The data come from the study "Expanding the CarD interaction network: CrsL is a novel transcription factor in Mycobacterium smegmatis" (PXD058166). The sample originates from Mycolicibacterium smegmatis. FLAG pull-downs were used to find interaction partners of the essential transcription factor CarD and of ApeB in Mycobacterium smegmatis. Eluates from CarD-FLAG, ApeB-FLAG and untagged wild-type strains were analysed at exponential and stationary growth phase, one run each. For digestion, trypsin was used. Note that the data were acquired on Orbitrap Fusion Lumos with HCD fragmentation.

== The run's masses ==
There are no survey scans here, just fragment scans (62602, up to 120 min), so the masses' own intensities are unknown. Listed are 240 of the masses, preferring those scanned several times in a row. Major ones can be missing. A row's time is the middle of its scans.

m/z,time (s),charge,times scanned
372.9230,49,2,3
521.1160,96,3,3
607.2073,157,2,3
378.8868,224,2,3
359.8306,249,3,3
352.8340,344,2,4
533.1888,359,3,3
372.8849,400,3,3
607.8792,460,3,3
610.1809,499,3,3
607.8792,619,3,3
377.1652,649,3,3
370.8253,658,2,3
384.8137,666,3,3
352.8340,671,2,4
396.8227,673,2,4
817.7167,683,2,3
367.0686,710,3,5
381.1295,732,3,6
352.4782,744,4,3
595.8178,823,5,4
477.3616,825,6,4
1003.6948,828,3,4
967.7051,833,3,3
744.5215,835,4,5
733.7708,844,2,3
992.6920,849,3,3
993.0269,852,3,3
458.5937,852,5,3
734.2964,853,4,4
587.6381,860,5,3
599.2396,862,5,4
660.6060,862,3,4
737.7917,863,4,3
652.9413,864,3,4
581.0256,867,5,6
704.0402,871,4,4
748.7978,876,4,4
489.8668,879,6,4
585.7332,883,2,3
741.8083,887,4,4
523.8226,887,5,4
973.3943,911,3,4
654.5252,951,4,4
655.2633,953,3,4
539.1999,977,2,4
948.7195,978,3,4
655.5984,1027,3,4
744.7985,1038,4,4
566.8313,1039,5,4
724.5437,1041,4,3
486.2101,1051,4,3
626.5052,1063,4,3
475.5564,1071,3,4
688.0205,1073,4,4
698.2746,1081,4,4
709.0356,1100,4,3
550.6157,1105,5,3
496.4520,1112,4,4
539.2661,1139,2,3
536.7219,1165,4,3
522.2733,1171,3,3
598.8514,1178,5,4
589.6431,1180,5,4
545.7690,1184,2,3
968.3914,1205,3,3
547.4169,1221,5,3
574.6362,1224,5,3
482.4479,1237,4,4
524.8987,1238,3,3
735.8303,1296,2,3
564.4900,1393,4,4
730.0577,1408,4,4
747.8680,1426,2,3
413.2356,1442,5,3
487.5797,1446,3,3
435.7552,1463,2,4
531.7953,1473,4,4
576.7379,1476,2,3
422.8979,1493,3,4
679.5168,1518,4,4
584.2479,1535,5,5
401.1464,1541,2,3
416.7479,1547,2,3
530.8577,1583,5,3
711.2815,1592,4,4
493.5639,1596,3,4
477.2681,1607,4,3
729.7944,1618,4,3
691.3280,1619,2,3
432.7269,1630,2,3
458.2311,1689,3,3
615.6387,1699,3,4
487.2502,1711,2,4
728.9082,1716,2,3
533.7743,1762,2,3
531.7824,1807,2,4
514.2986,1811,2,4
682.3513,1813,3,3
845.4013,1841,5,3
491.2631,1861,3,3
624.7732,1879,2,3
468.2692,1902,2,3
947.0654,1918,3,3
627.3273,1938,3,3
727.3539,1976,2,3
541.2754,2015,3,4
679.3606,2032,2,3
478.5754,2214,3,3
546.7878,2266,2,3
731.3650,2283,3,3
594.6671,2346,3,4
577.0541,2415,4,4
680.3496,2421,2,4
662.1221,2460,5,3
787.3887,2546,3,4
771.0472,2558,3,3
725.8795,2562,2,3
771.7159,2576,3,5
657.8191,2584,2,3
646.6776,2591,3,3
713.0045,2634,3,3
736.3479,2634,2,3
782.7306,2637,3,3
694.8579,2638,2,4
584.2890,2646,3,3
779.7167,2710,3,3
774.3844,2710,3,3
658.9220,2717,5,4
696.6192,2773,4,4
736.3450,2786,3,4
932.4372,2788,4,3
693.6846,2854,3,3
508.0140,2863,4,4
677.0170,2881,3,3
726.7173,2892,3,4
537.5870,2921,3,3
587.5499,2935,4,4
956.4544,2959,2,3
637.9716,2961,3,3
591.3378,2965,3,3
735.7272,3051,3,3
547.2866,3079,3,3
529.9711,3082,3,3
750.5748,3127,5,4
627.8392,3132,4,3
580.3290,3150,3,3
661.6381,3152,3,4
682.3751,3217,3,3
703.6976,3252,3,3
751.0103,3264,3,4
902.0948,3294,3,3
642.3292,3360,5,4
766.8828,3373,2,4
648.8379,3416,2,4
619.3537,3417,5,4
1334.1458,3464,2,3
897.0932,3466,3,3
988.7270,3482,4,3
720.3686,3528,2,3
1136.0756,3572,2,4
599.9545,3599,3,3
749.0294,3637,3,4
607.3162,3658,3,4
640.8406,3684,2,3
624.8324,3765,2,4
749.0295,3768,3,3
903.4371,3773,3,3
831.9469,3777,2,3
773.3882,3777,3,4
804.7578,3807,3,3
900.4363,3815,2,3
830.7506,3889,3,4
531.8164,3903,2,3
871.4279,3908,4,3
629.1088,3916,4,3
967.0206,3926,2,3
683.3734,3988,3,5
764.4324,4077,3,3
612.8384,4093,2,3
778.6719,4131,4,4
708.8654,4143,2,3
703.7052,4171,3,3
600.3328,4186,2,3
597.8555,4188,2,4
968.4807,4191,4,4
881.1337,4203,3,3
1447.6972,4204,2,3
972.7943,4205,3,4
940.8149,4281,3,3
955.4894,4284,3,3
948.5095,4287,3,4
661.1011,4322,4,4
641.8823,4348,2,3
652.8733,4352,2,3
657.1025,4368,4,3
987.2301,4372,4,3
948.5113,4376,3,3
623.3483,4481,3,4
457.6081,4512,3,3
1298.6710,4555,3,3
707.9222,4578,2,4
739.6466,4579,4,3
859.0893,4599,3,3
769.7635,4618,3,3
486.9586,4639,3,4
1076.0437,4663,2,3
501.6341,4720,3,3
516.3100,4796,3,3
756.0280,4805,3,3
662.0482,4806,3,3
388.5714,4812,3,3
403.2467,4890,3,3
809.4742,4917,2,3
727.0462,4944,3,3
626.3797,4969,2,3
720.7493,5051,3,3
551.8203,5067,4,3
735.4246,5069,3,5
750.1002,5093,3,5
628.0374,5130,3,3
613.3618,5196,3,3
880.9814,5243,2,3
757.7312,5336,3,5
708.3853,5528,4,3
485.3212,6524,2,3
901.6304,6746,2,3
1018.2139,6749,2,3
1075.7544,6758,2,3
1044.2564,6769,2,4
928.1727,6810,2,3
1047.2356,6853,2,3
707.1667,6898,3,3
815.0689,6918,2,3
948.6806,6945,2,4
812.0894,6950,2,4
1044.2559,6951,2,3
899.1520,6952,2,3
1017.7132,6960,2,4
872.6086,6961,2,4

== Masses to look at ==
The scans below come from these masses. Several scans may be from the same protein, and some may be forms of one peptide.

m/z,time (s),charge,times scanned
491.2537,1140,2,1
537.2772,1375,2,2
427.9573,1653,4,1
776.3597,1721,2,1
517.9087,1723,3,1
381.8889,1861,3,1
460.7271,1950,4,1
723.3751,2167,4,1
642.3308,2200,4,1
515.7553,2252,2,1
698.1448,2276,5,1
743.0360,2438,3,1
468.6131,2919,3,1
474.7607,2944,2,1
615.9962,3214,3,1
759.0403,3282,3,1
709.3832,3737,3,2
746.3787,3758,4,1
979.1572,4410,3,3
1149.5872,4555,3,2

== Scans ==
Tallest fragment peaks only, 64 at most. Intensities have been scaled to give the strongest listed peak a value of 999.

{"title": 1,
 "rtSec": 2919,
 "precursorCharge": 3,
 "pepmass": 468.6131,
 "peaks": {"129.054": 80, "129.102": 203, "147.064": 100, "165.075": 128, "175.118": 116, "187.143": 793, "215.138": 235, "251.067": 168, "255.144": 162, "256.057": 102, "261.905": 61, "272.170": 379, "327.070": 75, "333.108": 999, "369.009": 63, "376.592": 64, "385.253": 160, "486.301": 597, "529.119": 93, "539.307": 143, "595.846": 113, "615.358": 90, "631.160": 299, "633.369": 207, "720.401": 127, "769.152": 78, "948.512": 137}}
Best match: TLIKDLSFTLPR (99%)
From: Energy-dependent translational throttle protein EttA (ettA, I7FI28)
Assigned peaks: 175.12 y1 | 272.17 y2 | 385.25 y3 | 486.30 y4 | 633.37 y5 | 720.40 y6 | 948.51 y8 | 215.14 b2 | 615.36 b11(2+) | 255.14 y2-17 | 187.14 a2

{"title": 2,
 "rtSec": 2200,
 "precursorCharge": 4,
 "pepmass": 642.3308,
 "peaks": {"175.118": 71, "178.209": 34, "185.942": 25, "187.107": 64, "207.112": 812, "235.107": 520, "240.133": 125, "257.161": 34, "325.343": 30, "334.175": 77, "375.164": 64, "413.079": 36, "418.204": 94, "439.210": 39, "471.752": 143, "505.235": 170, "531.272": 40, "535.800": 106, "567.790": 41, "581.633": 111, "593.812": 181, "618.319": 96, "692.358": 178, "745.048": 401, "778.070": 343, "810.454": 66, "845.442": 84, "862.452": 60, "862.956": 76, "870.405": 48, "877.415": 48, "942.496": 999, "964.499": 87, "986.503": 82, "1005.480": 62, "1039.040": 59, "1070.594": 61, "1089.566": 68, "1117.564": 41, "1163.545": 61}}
Best match: AYVSAFGFKGPDQQKPAGVLSGGER (99%)
From: Energy-dependent translational throttle protein EttA (ettA, I7FI28)
Assigned peaks: 175.12 y1 | 418.20 y4 | 505.24 y5 | 618.32 y6 | 845.44 y9 | 942.50 y10 | 471.75 y10(2+) | 1070.59 y11 | 535.80 y11(2+) | 862.45 y17(2+) | 964.50 y19(2+) | 692.36 y20(3+) | 745.05 y22(3+) | 778.07 y23(3+) | 235.11 b2 | 334.18 b3 | 207.11 a2 | 187.11 int VS | 257.16 int QK | 862.96 y17(2+) M+1

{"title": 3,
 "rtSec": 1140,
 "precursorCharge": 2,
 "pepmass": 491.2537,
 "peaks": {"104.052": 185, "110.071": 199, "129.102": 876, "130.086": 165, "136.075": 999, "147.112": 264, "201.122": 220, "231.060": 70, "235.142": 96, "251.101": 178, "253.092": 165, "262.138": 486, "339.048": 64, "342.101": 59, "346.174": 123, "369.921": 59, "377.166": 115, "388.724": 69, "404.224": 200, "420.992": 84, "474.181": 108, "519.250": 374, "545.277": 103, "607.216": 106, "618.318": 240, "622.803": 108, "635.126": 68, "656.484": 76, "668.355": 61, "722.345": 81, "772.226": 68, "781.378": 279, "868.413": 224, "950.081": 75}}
Best match: LSYVDQTR (99%)
From: Energy-dependent translational throttle protein EttA (ettA, I7FI28)
Assigned peaks: 404.22 y3 | 519.25 y4 | 618.32 y5 | 781.38 y6 | 868.41 y7 | 201.12 b2 | 346.17 b3-18 | 251.10 int SY | 136.08 immonium Y

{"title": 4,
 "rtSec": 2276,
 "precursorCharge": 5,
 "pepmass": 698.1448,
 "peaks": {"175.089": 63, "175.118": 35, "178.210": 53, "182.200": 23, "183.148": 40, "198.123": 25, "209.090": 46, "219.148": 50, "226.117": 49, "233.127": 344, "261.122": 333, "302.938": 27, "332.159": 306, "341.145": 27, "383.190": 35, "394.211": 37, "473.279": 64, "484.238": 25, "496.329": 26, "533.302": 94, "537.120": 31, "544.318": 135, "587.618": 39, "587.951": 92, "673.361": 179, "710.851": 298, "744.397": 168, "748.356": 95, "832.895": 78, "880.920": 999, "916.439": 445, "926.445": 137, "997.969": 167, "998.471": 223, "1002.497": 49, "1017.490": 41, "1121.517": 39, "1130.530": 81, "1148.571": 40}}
Best match: AMETAGLDPKDIDHVNAHATATPIGDTAEANALR (60%)
From: 3-oxoacyl-(Acyl-carrier-protein) synthase 1 KasA (kasA, I7FPP0), if the peptide is right
Assigned peaks: 175.12 y1 | 473.28 y4 | 544.32 y5 | 673.36 y6 | 744.40 y7 | 1017.49 y10 | 1130.53 b22(2+) | 880.92 b17-18(2+) | 1121.52 b22-18(2+) | 175.09 a2 | 383.19 int GLDP | 484.24 int PIGDT

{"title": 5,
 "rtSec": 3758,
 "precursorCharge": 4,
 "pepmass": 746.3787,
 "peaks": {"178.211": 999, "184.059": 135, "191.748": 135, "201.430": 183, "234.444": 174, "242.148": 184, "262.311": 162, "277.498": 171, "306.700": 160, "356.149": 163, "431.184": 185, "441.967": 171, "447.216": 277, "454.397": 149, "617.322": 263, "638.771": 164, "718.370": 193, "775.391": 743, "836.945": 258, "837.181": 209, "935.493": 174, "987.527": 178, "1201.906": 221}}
Best match: QLWENAGAPEVDPDRFAVVIGTGLGGGEK (90%)
From: 3-oxoacyl-(Acyl-carrier-protein) synthase 1 KasA (kasA, I7FPP0)
Assigned peaks: 447.22 y5 | 617.32 y7 | 718.37 y8 | 775.39 y9 | 836.95 y17(2+) | 242.15 b2 | 935.49 y19-17(2+)

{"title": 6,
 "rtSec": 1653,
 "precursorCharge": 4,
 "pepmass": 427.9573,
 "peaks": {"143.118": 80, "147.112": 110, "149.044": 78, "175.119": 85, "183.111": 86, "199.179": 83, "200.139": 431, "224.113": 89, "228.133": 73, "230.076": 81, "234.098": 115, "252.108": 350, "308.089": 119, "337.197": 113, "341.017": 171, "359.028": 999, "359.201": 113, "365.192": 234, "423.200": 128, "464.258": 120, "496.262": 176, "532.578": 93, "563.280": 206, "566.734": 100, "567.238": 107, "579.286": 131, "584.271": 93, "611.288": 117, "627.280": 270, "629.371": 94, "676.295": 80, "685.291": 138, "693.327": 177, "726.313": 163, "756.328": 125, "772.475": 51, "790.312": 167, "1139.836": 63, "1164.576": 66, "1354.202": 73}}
Best match: IGGHLVDNIDDHM[+15.9949]TR (99%)
From: 3-oxoacyl-(Acyl-carrier-protein) synthase 1 KasA (kasA, I7FPP0)
Assigned peaks: 175.12 y1 | 423.20 y3 | 790.31 y6 | 566.73 y9(2+) | 532.58 y14(3+) | 228.13 b3 | 365.19 b4 | 359.20 y3-64 | 496.26 y4-64 | 611.29 y5-64 | 726.31 y6-64 | 143.12 a2 | 200.14 a3 | 337.20 a4 | 252.11 int GGH | 567.24 y9(2+) M+1

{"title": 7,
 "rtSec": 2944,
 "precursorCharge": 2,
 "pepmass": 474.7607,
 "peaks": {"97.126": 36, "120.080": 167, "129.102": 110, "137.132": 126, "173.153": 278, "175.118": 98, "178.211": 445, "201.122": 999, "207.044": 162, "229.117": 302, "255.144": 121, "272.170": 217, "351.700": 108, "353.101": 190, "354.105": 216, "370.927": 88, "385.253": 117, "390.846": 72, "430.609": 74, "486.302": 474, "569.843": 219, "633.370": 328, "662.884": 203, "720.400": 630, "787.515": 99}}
Relative to scan 1, this peptide measures about 455.31 Da lighter. The peaks in common include scan 1's y1, y2, y3, y4, y5 and y6.
Best match: DLSFTLPR (99%)
From: Energy-dependent translational throttle protein EttA (ettA, I7FI28)
Assigned peaks: 175.12 y1 | 272.17 y2 | 385.25 y3 | 486.30 y4 | 633.37 y5 | 720.40 y6 | 229.12 b2 | 255.14 y2-17 | 351.70 y6-18(2+) | 201.12 a2 | 120.08 immonium F

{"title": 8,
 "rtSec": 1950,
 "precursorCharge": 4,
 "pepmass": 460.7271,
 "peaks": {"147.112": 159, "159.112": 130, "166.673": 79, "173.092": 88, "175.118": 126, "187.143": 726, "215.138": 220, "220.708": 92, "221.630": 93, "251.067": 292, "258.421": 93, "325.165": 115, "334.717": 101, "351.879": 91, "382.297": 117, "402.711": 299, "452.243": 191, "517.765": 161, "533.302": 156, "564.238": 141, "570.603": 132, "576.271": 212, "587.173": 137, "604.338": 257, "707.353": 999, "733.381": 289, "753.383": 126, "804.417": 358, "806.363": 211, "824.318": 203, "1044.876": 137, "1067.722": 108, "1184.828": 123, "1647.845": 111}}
Best match: LDRYEEMVAEAEKTR (99%)
From: Energy-dependent translational throttle protein EttA (ettA, I7FI28)
Assigned peaks: 175.12 y1 | 533.30 y4 | 604.34 y5 | 733.38 y6 | 804.42 y7 | 402.71 y7(2+) | 452.24 y8(2+) | 517.77 y9(2+) | 576.27 y14(3+) | 806.36 b6 | 564.24 int DRYE

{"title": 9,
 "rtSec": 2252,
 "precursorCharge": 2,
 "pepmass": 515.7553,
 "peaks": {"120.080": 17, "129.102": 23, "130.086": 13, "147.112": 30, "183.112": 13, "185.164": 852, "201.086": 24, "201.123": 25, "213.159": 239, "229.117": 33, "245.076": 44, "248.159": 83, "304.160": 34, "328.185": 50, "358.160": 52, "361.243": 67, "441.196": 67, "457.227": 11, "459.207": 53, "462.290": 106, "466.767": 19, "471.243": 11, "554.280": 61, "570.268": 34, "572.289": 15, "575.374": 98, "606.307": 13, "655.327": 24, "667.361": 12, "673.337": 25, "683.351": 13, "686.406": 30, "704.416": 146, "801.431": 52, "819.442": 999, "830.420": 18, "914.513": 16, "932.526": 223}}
Best match: AEFIYTMR (90%)
From: Energy-dependent translational throttle protein EttA (ettA, I7FI28)
Assigned peaks: 570.27 y4 | 683.35 y5 | 830.42 y6 | 201.09 b2 | 120.08 immonium F
Another precursor seems to contribute: VLDELTLTK, charge 2, m/z 516.30; its peaks: 147.11 y1 | 213.16 b2 | 248.16 y2 | 328.19 b3 | 361.24 y3 | 457.23 b4 | 462.29 y4 | 575.37 y5 | 704.42 y6 | 819.44 y7 | 932.53 y8

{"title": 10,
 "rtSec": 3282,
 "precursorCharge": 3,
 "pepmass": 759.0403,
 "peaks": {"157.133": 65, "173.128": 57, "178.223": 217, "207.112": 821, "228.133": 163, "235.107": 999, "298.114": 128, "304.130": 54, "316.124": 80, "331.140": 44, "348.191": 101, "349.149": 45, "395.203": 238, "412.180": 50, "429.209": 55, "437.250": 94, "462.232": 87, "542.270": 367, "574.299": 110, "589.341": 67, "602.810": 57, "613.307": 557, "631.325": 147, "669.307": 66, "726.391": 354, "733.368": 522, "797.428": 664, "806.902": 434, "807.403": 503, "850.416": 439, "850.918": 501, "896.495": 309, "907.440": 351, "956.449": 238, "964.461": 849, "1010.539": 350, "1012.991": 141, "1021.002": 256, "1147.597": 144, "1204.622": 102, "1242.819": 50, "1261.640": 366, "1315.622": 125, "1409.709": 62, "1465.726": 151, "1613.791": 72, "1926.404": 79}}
Best match: YAINNSFGFGGHNVALAFGRY (99%)
From: 3-oxoacyl-(Acyl-carrier-protein) synthase 1 KasA (kasA, I7FPP0)
Assigned peaks: 395.20 y3 | 542.27 y4 | 613.31 y5 | 726.39 y6 | 797.43 y7 | 896.50 y8 | 1010.54 y9 | 1147.60 y10 | 574.30 y10(2+) | 1204.62 y11 | 602.81 y11(2+) | 1261.64 y12 | 631.33 y12(2+) | 1465.73 y14 | 733.37 y14(2+) | 806.90 y15(2+) | 850.42 y16(2+) | 907.44 y17(2+) | 964.46 y18(2+) | 1021.00 y19(2+) | 235.11 b2 | 348.19 b3 | 462.23 b4 | 207.11 a2 | 228.13 int IN | 298.11 int NNS-18 | 316.12 int NNS | 331.14 int NSF-18 | 349.15 int NSF | 429.21 int INNS | 807.40 y15(2+) M+1 | 850.92 y16(2+) M+1

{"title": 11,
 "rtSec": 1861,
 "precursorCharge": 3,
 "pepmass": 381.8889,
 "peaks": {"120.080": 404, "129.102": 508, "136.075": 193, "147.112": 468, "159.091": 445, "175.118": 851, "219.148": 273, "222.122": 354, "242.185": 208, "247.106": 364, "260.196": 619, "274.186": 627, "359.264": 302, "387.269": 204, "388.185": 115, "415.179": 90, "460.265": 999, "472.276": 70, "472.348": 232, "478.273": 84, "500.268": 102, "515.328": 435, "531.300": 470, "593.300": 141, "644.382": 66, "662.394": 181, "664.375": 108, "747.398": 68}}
Best match: LKEELAWVR (99%)
From: Energy-dependent translational throttle protein EttA (ettA, I7FI28)
Assigned peaks: 175.12 y1 | 274.19 y2 | 460.27 y3 | 531.30 y4 | 644.38 y5 | 242.19 b2 | 500.27 b4 | 222.12 y3-17(2+) | 472.28 a4 | 159.09 immonium W

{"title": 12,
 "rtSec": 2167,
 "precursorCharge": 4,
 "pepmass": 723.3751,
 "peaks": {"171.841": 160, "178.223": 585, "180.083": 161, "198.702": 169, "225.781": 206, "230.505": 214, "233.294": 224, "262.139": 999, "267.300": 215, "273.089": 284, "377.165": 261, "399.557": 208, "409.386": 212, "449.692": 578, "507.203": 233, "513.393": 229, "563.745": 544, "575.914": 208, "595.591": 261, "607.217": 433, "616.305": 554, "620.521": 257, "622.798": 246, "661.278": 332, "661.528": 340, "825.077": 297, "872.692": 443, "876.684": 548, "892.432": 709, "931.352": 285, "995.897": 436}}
Best match: unassigned

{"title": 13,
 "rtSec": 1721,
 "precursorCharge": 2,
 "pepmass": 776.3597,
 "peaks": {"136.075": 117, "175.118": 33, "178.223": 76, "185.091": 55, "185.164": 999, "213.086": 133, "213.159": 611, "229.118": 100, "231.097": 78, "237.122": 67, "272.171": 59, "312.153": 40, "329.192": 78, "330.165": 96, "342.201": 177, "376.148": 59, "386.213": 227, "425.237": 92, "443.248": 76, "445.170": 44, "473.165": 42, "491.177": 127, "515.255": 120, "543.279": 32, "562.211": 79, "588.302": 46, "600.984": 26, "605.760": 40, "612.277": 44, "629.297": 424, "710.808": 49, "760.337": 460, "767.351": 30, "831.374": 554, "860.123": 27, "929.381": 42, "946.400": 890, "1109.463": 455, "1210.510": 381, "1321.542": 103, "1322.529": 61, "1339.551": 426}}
Best match: IVETYDAMNEGGPR (99%)
From: 3-oxoacyl-(Acyl-carrier-protein) synthase 1 KasA (kasA, I7FPP0)
Assigned peaks: 175.12 y1 | 272.17 y2 | 329.19 y3 | 386.21 y4 | 515.26 y5 | 629.30 y6 | 760.34 y7 | 831.37 y8 | 946.40 y9 | 1109.46 y10 | 1210.51 y11 | 605.76 y11(2+) | 1339.55 y12 | 213.16 b2 | 342.20 b3 | 443.25 b4 | 612.28 y6-17 | 929.38 y9-17 | 1321.54 y12-18 | 1322.53 y12-17 | 710.81 y13-18(2+) | 425.24 b4-18 | 588.30 b5-18 | 185.16 a2 | 767.35 p-18(2+) | 213.09 int ET-18 | 229.12 int VE | 231.10 int ET | 312.15 int VET-18 | 330.17 int VET | 136.08 immonium Y

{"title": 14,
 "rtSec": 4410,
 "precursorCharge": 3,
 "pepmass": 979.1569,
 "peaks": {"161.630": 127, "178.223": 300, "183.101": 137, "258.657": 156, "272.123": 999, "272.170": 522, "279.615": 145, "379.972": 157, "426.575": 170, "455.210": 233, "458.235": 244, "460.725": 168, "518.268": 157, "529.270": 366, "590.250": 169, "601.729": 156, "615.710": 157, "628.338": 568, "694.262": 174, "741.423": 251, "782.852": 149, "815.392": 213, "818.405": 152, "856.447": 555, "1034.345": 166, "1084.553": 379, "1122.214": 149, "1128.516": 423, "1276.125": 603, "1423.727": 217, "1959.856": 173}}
Best match: DGVIPPTLNYETPDPEIDLDIVAGEPR (90%)
From: 3-oxoacyl-(Acyl-carrier-protein) synthase 1 KasA (kasA, I7FPP0)
Assigned peaks: 272.17 y2 | 458.24 y4 | 529.27 y5 | 628.34 y6 | 741.42 y7 | 856.45 y8 | 1084.55 y10 | 1423.73 y13 | 818.41 y15(2+) | 1276.13 y23(2+) | 272.12 b3 | 455.21 int DPEI

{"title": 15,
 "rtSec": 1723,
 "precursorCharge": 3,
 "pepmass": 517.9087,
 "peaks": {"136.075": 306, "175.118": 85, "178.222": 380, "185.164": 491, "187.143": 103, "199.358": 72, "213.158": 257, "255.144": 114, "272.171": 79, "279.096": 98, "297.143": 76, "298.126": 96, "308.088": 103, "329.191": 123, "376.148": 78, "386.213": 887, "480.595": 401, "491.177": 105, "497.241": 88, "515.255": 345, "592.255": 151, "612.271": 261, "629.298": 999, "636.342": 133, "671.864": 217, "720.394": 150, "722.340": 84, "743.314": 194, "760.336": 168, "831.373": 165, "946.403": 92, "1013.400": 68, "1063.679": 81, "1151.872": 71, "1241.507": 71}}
The same neutral mass as scan 13, in a different charge state and at about the same time. Shared peaks include scan 13's y2, y3, y4, y5, y6, y7, y8 and y9.
Best match: IVETYDAMNEGGPR (99%)
From: 3-oxoacyl-(Acyl-carrier-protein) synthase 1 KasA (kasA, I7FPP0)
Assigned peaks: 175.12 y1 | 272.17 y2 | 329.19 y3 | 386.21 y4 | 515.26 y5 | 629.30 y6 | 760.34 y7 | 831.37 y8 | 946.40 y9 | 213.16 b2 | 255.14 y2-17 | 497.24 y5-18 | 612.27 y6-17 | 743.31 y7-17 | 185.16 a2 | 279.10 int YD | 136.08 immonium Y

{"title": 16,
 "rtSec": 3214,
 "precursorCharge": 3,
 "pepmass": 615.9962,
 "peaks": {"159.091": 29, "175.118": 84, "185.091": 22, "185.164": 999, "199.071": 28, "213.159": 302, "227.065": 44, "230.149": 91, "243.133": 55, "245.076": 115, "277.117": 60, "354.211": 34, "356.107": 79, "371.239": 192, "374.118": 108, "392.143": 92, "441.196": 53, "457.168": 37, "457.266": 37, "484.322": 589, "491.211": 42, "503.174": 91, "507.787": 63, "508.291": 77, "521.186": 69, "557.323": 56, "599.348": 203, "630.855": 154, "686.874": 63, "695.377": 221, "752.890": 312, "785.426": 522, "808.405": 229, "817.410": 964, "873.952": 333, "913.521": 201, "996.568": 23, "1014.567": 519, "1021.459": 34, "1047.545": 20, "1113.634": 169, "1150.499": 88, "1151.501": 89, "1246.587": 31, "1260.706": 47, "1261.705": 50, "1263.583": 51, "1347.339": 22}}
Best match: VLEDEFVTKWDLPVR (99%)
From: 3-oxoacyl-(Acyl-carrier-protein) synthase 1 KasA (kasA, I7FPP0)
Assigned peaks: 175.12 y1 | 371.24 y3 | 484.32 y4 | 599.35 y5 | 785.43 y6 | 913.52 y7 | 457.27 y7(2+) | 1014.57 y8 | 507.79 y8(2+) | 1113.63 y9 | 557.32 y9(2+) | 1260.71 y10 | 630.86 y10(2+) | 695.38 y11(2+) | 752.89 y12(2+) | 817.41 y13(2+) | 873.95 y14(2+) | 213.16 b2 | 354.21 y3-17 | 808.41 y13-18(2+) | 185.16 a2 | 227.07 int ED-18 | 230.15 int TK | 243.13 int LE | 245.08 int ED | 277.12 int EF | 356.11 int EDE-18 | 374.12 int EDE | 392.14 int DEF | 491.21 int DEFV | 521.19 int EDEF | 159.09 immonium W | 508.29 y8(2+) M+1 | 1261.71 y10 M+1

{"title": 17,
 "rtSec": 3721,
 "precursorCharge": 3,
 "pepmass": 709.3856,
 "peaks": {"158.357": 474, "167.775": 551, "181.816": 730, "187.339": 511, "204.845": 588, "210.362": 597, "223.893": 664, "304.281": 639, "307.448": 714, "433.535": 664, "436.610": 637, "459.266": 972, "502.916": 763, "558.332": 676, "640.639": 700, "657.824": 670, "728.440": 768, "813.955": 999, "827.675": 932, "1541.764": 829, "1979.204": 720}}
Best match: EGAELSELAQKELGIVAAAAR (60%)
From: Phosphoenolpyruvate carboxylase (ppc, A0QWX4), if the peptide is right
Assigned peaks: 459.27 y5 | 558.33 y6 | 728.44 y8 | 813.96 y16(2+)

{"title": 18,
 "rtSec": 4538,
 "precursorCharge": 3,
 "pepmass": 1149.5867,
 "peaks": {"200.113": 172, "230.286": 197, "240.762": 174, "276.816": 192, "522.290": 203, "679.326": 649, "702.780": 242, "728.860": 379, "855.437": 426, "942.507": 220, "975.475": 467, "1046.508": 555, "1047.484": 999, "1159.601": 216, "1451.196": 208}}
Best match: [+42.0106]-TRPSTANGGYPNVVVTAVTATTSIAPDIESTWK (60%)
From: 3-oxoacyl-(Acyl-carrier-protein) synthase 1 KasA (kasA, I7FPP0), if the peptide is right
Assigned peaks: 975.48 y8 | 1046.51 y9 | 1159.60 y10 | 1047.48 b10 | 679.33 b13(2+) | 728.86 b14(2+) | 855.44 b17-18(2+)

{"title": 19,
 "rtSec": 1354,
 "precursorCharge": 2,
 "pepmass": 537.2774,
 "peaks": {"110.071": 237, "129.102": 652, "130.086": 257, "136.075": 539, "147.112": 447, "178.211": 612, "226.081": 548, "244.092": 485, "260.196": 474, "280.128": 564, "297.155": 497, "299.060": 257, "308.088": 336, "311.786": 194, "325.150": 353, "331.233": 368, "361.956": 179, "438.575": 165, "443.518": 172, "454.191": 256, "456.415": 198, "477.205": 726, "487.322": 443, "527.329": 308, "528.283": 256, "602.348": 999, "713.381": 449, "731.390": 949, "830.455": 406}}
Best match: ENVEDGVAIK (99%)
From: Energy-dependent translational throttle protein EttA (ettA, I7FI28)
Assigned peaks: 147.11 y1 | 260.20 y2 | 331.23 y3 | 487.32 y5 | 602.35 y6 | 731.39 y7 | 830.46 y8 | 244.09 b2 | 129.10 y1-18 | 130.09 y1-17 | 713.38 y7-18 | 226.08 b2-18 | 325.15 b3-18 | 454.19 b4-18

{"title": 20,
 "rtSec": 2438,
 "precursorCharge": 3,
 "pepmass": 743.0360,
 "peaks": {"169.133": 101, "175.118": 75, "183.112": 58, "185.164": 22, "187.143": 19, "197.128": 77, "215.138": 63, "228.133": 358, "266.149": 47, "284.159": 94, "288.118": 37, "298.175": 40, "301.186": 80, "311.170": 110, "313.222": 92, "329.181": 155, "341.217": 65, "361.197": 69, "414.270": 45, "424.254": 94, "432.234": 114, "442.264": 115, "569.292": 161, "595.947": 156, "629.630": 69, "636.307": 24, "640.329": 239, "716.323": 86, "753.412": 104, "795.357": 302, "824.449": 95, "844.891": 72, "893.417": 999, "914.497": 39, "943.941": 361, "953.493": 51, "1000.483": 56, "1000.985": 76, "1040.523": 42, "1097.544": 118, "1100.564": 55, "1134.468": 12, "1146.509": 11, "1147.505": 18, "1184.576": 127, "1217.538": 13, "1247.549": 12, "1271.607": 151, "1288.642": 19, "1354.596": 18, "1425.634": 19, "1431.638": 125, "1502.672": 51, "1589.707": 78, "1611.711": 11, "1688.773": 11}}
Best match: AGVITPVSAC[+57.0215]SSGSEAIAHAWR (99%)
From: 3-oxoacyl-(Acyl-carrier-protein) synthase 1 KasA (kasA, I7FPP0)
Assigned peaks: 175.12 y1 | 361.20 y2 | 432.23 y3 | 569.29 y4 | 640.33 y5 | 753.41 y6 | 824.45 y7 | 953.49 y8 | 1040.52 y9 | 1097.54 y10 | 1184.58 y11 | 1271.61 y12 | 636.31 y12(2+) | 1431.64 y13 | 716.32 y13(2+) | 1502.67 y14 | 1589.71 y15 | 795.36 y15(2+) | 1688.77 y16 | 844.89 y16(2+) | 893.42 y17(2+) | 943.94 y18(2+) | 1000.48 y19(2+) | 228.13 b3 | 341.22 b4 | 442.26 b5 | 424.25 b5-18 | 313.22 a4 | 414.27 a5 | 169.13 int PV-28 | 187.14 int IT-28 | 197.13 int PV | 215.14 int IT | 266.15 int PVS-18 | 284.16 int PVS | 288.12 int SEA | 298.18 int TPV | 1000.99 y19(2+) M+1

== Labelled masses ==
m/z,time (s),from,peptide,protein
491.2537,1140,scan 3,LSYVDQTR,ettA
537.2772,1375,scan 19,ENVEDGVAIK,ettA
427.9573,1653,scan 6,IGGHLVDNIDDHM[+15.9949]TR,kasA
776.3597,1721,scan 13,IVETYDAMNEGGPR,kasA
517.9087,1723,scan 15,IVETYDAMNEGGPR,kasA
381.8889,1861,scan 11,LKEELAWVR,ettA
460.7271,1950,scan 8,LDRYEEMVAEAEKTR,ettA
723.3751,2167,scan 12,unknown,-
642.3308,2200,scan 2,AYVSAFGFKGPDQQKPAGVLSGGER,ettA
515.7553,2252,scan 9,AEFIYTMR,ettA
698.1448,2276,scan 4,AMETAGLDPKDIDHVNAHATATPIGDTAEANALR (uncertain),"kasA, if the peptide is right"
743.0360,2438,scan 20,AGVITPVSAC[+57.0215]SSGSEAIAHAWR,kasA
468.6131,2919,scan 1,TLIKDLSFTLPR,ettA
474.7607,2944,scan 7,DLSFTLPR,ettA
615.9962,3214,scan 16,VLEDEFVTKWDLPVR,kasA
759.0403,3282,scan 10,YAINNSFGFGGHNVALAFGRY,kasA
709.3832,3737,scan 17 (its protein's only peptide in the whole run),EGAELSELAQKELGIVAAAAR (uncertain),"ppc, if the peptide is right (rests on one peptide)"
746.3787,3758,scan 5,QLWENAGAPEVDPDRFAVVIGTGLGGGEK,kasA
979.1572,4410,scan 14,DGVIPPTLNYETPDPEIDLDIVAGEPR,kasA
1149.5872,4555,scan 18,[+42.0106]-TRPSTANGGYPNVVVTAVTATTSIAPDIESTWK (uncertain),"kasA, if the peptide is right"

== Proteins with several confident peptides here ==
- Scans 1, 2, 3, 7, 8, 9, 11 and 19: 8 peptides of Energy-dependent translational throttle protein EttA (ettA, I7FI28). These scans cover residues 2-9, 87-96, 265-273, 287-301, 334-345, 385-392 and 423-447 of its 557 residues.
- Scans 5, 6, 10, 13, 14, 15, 16 and 20: 7 peptides of 3-oxoacyl-(Acyl-carrier-protein) synthase 1 KasA (kasA, I7FPP0). These scans cover residues 45-74, 93-135, 162-183, 364-390 and 396-416 of its 416 residues. Scans 4 and 18 may belong here too.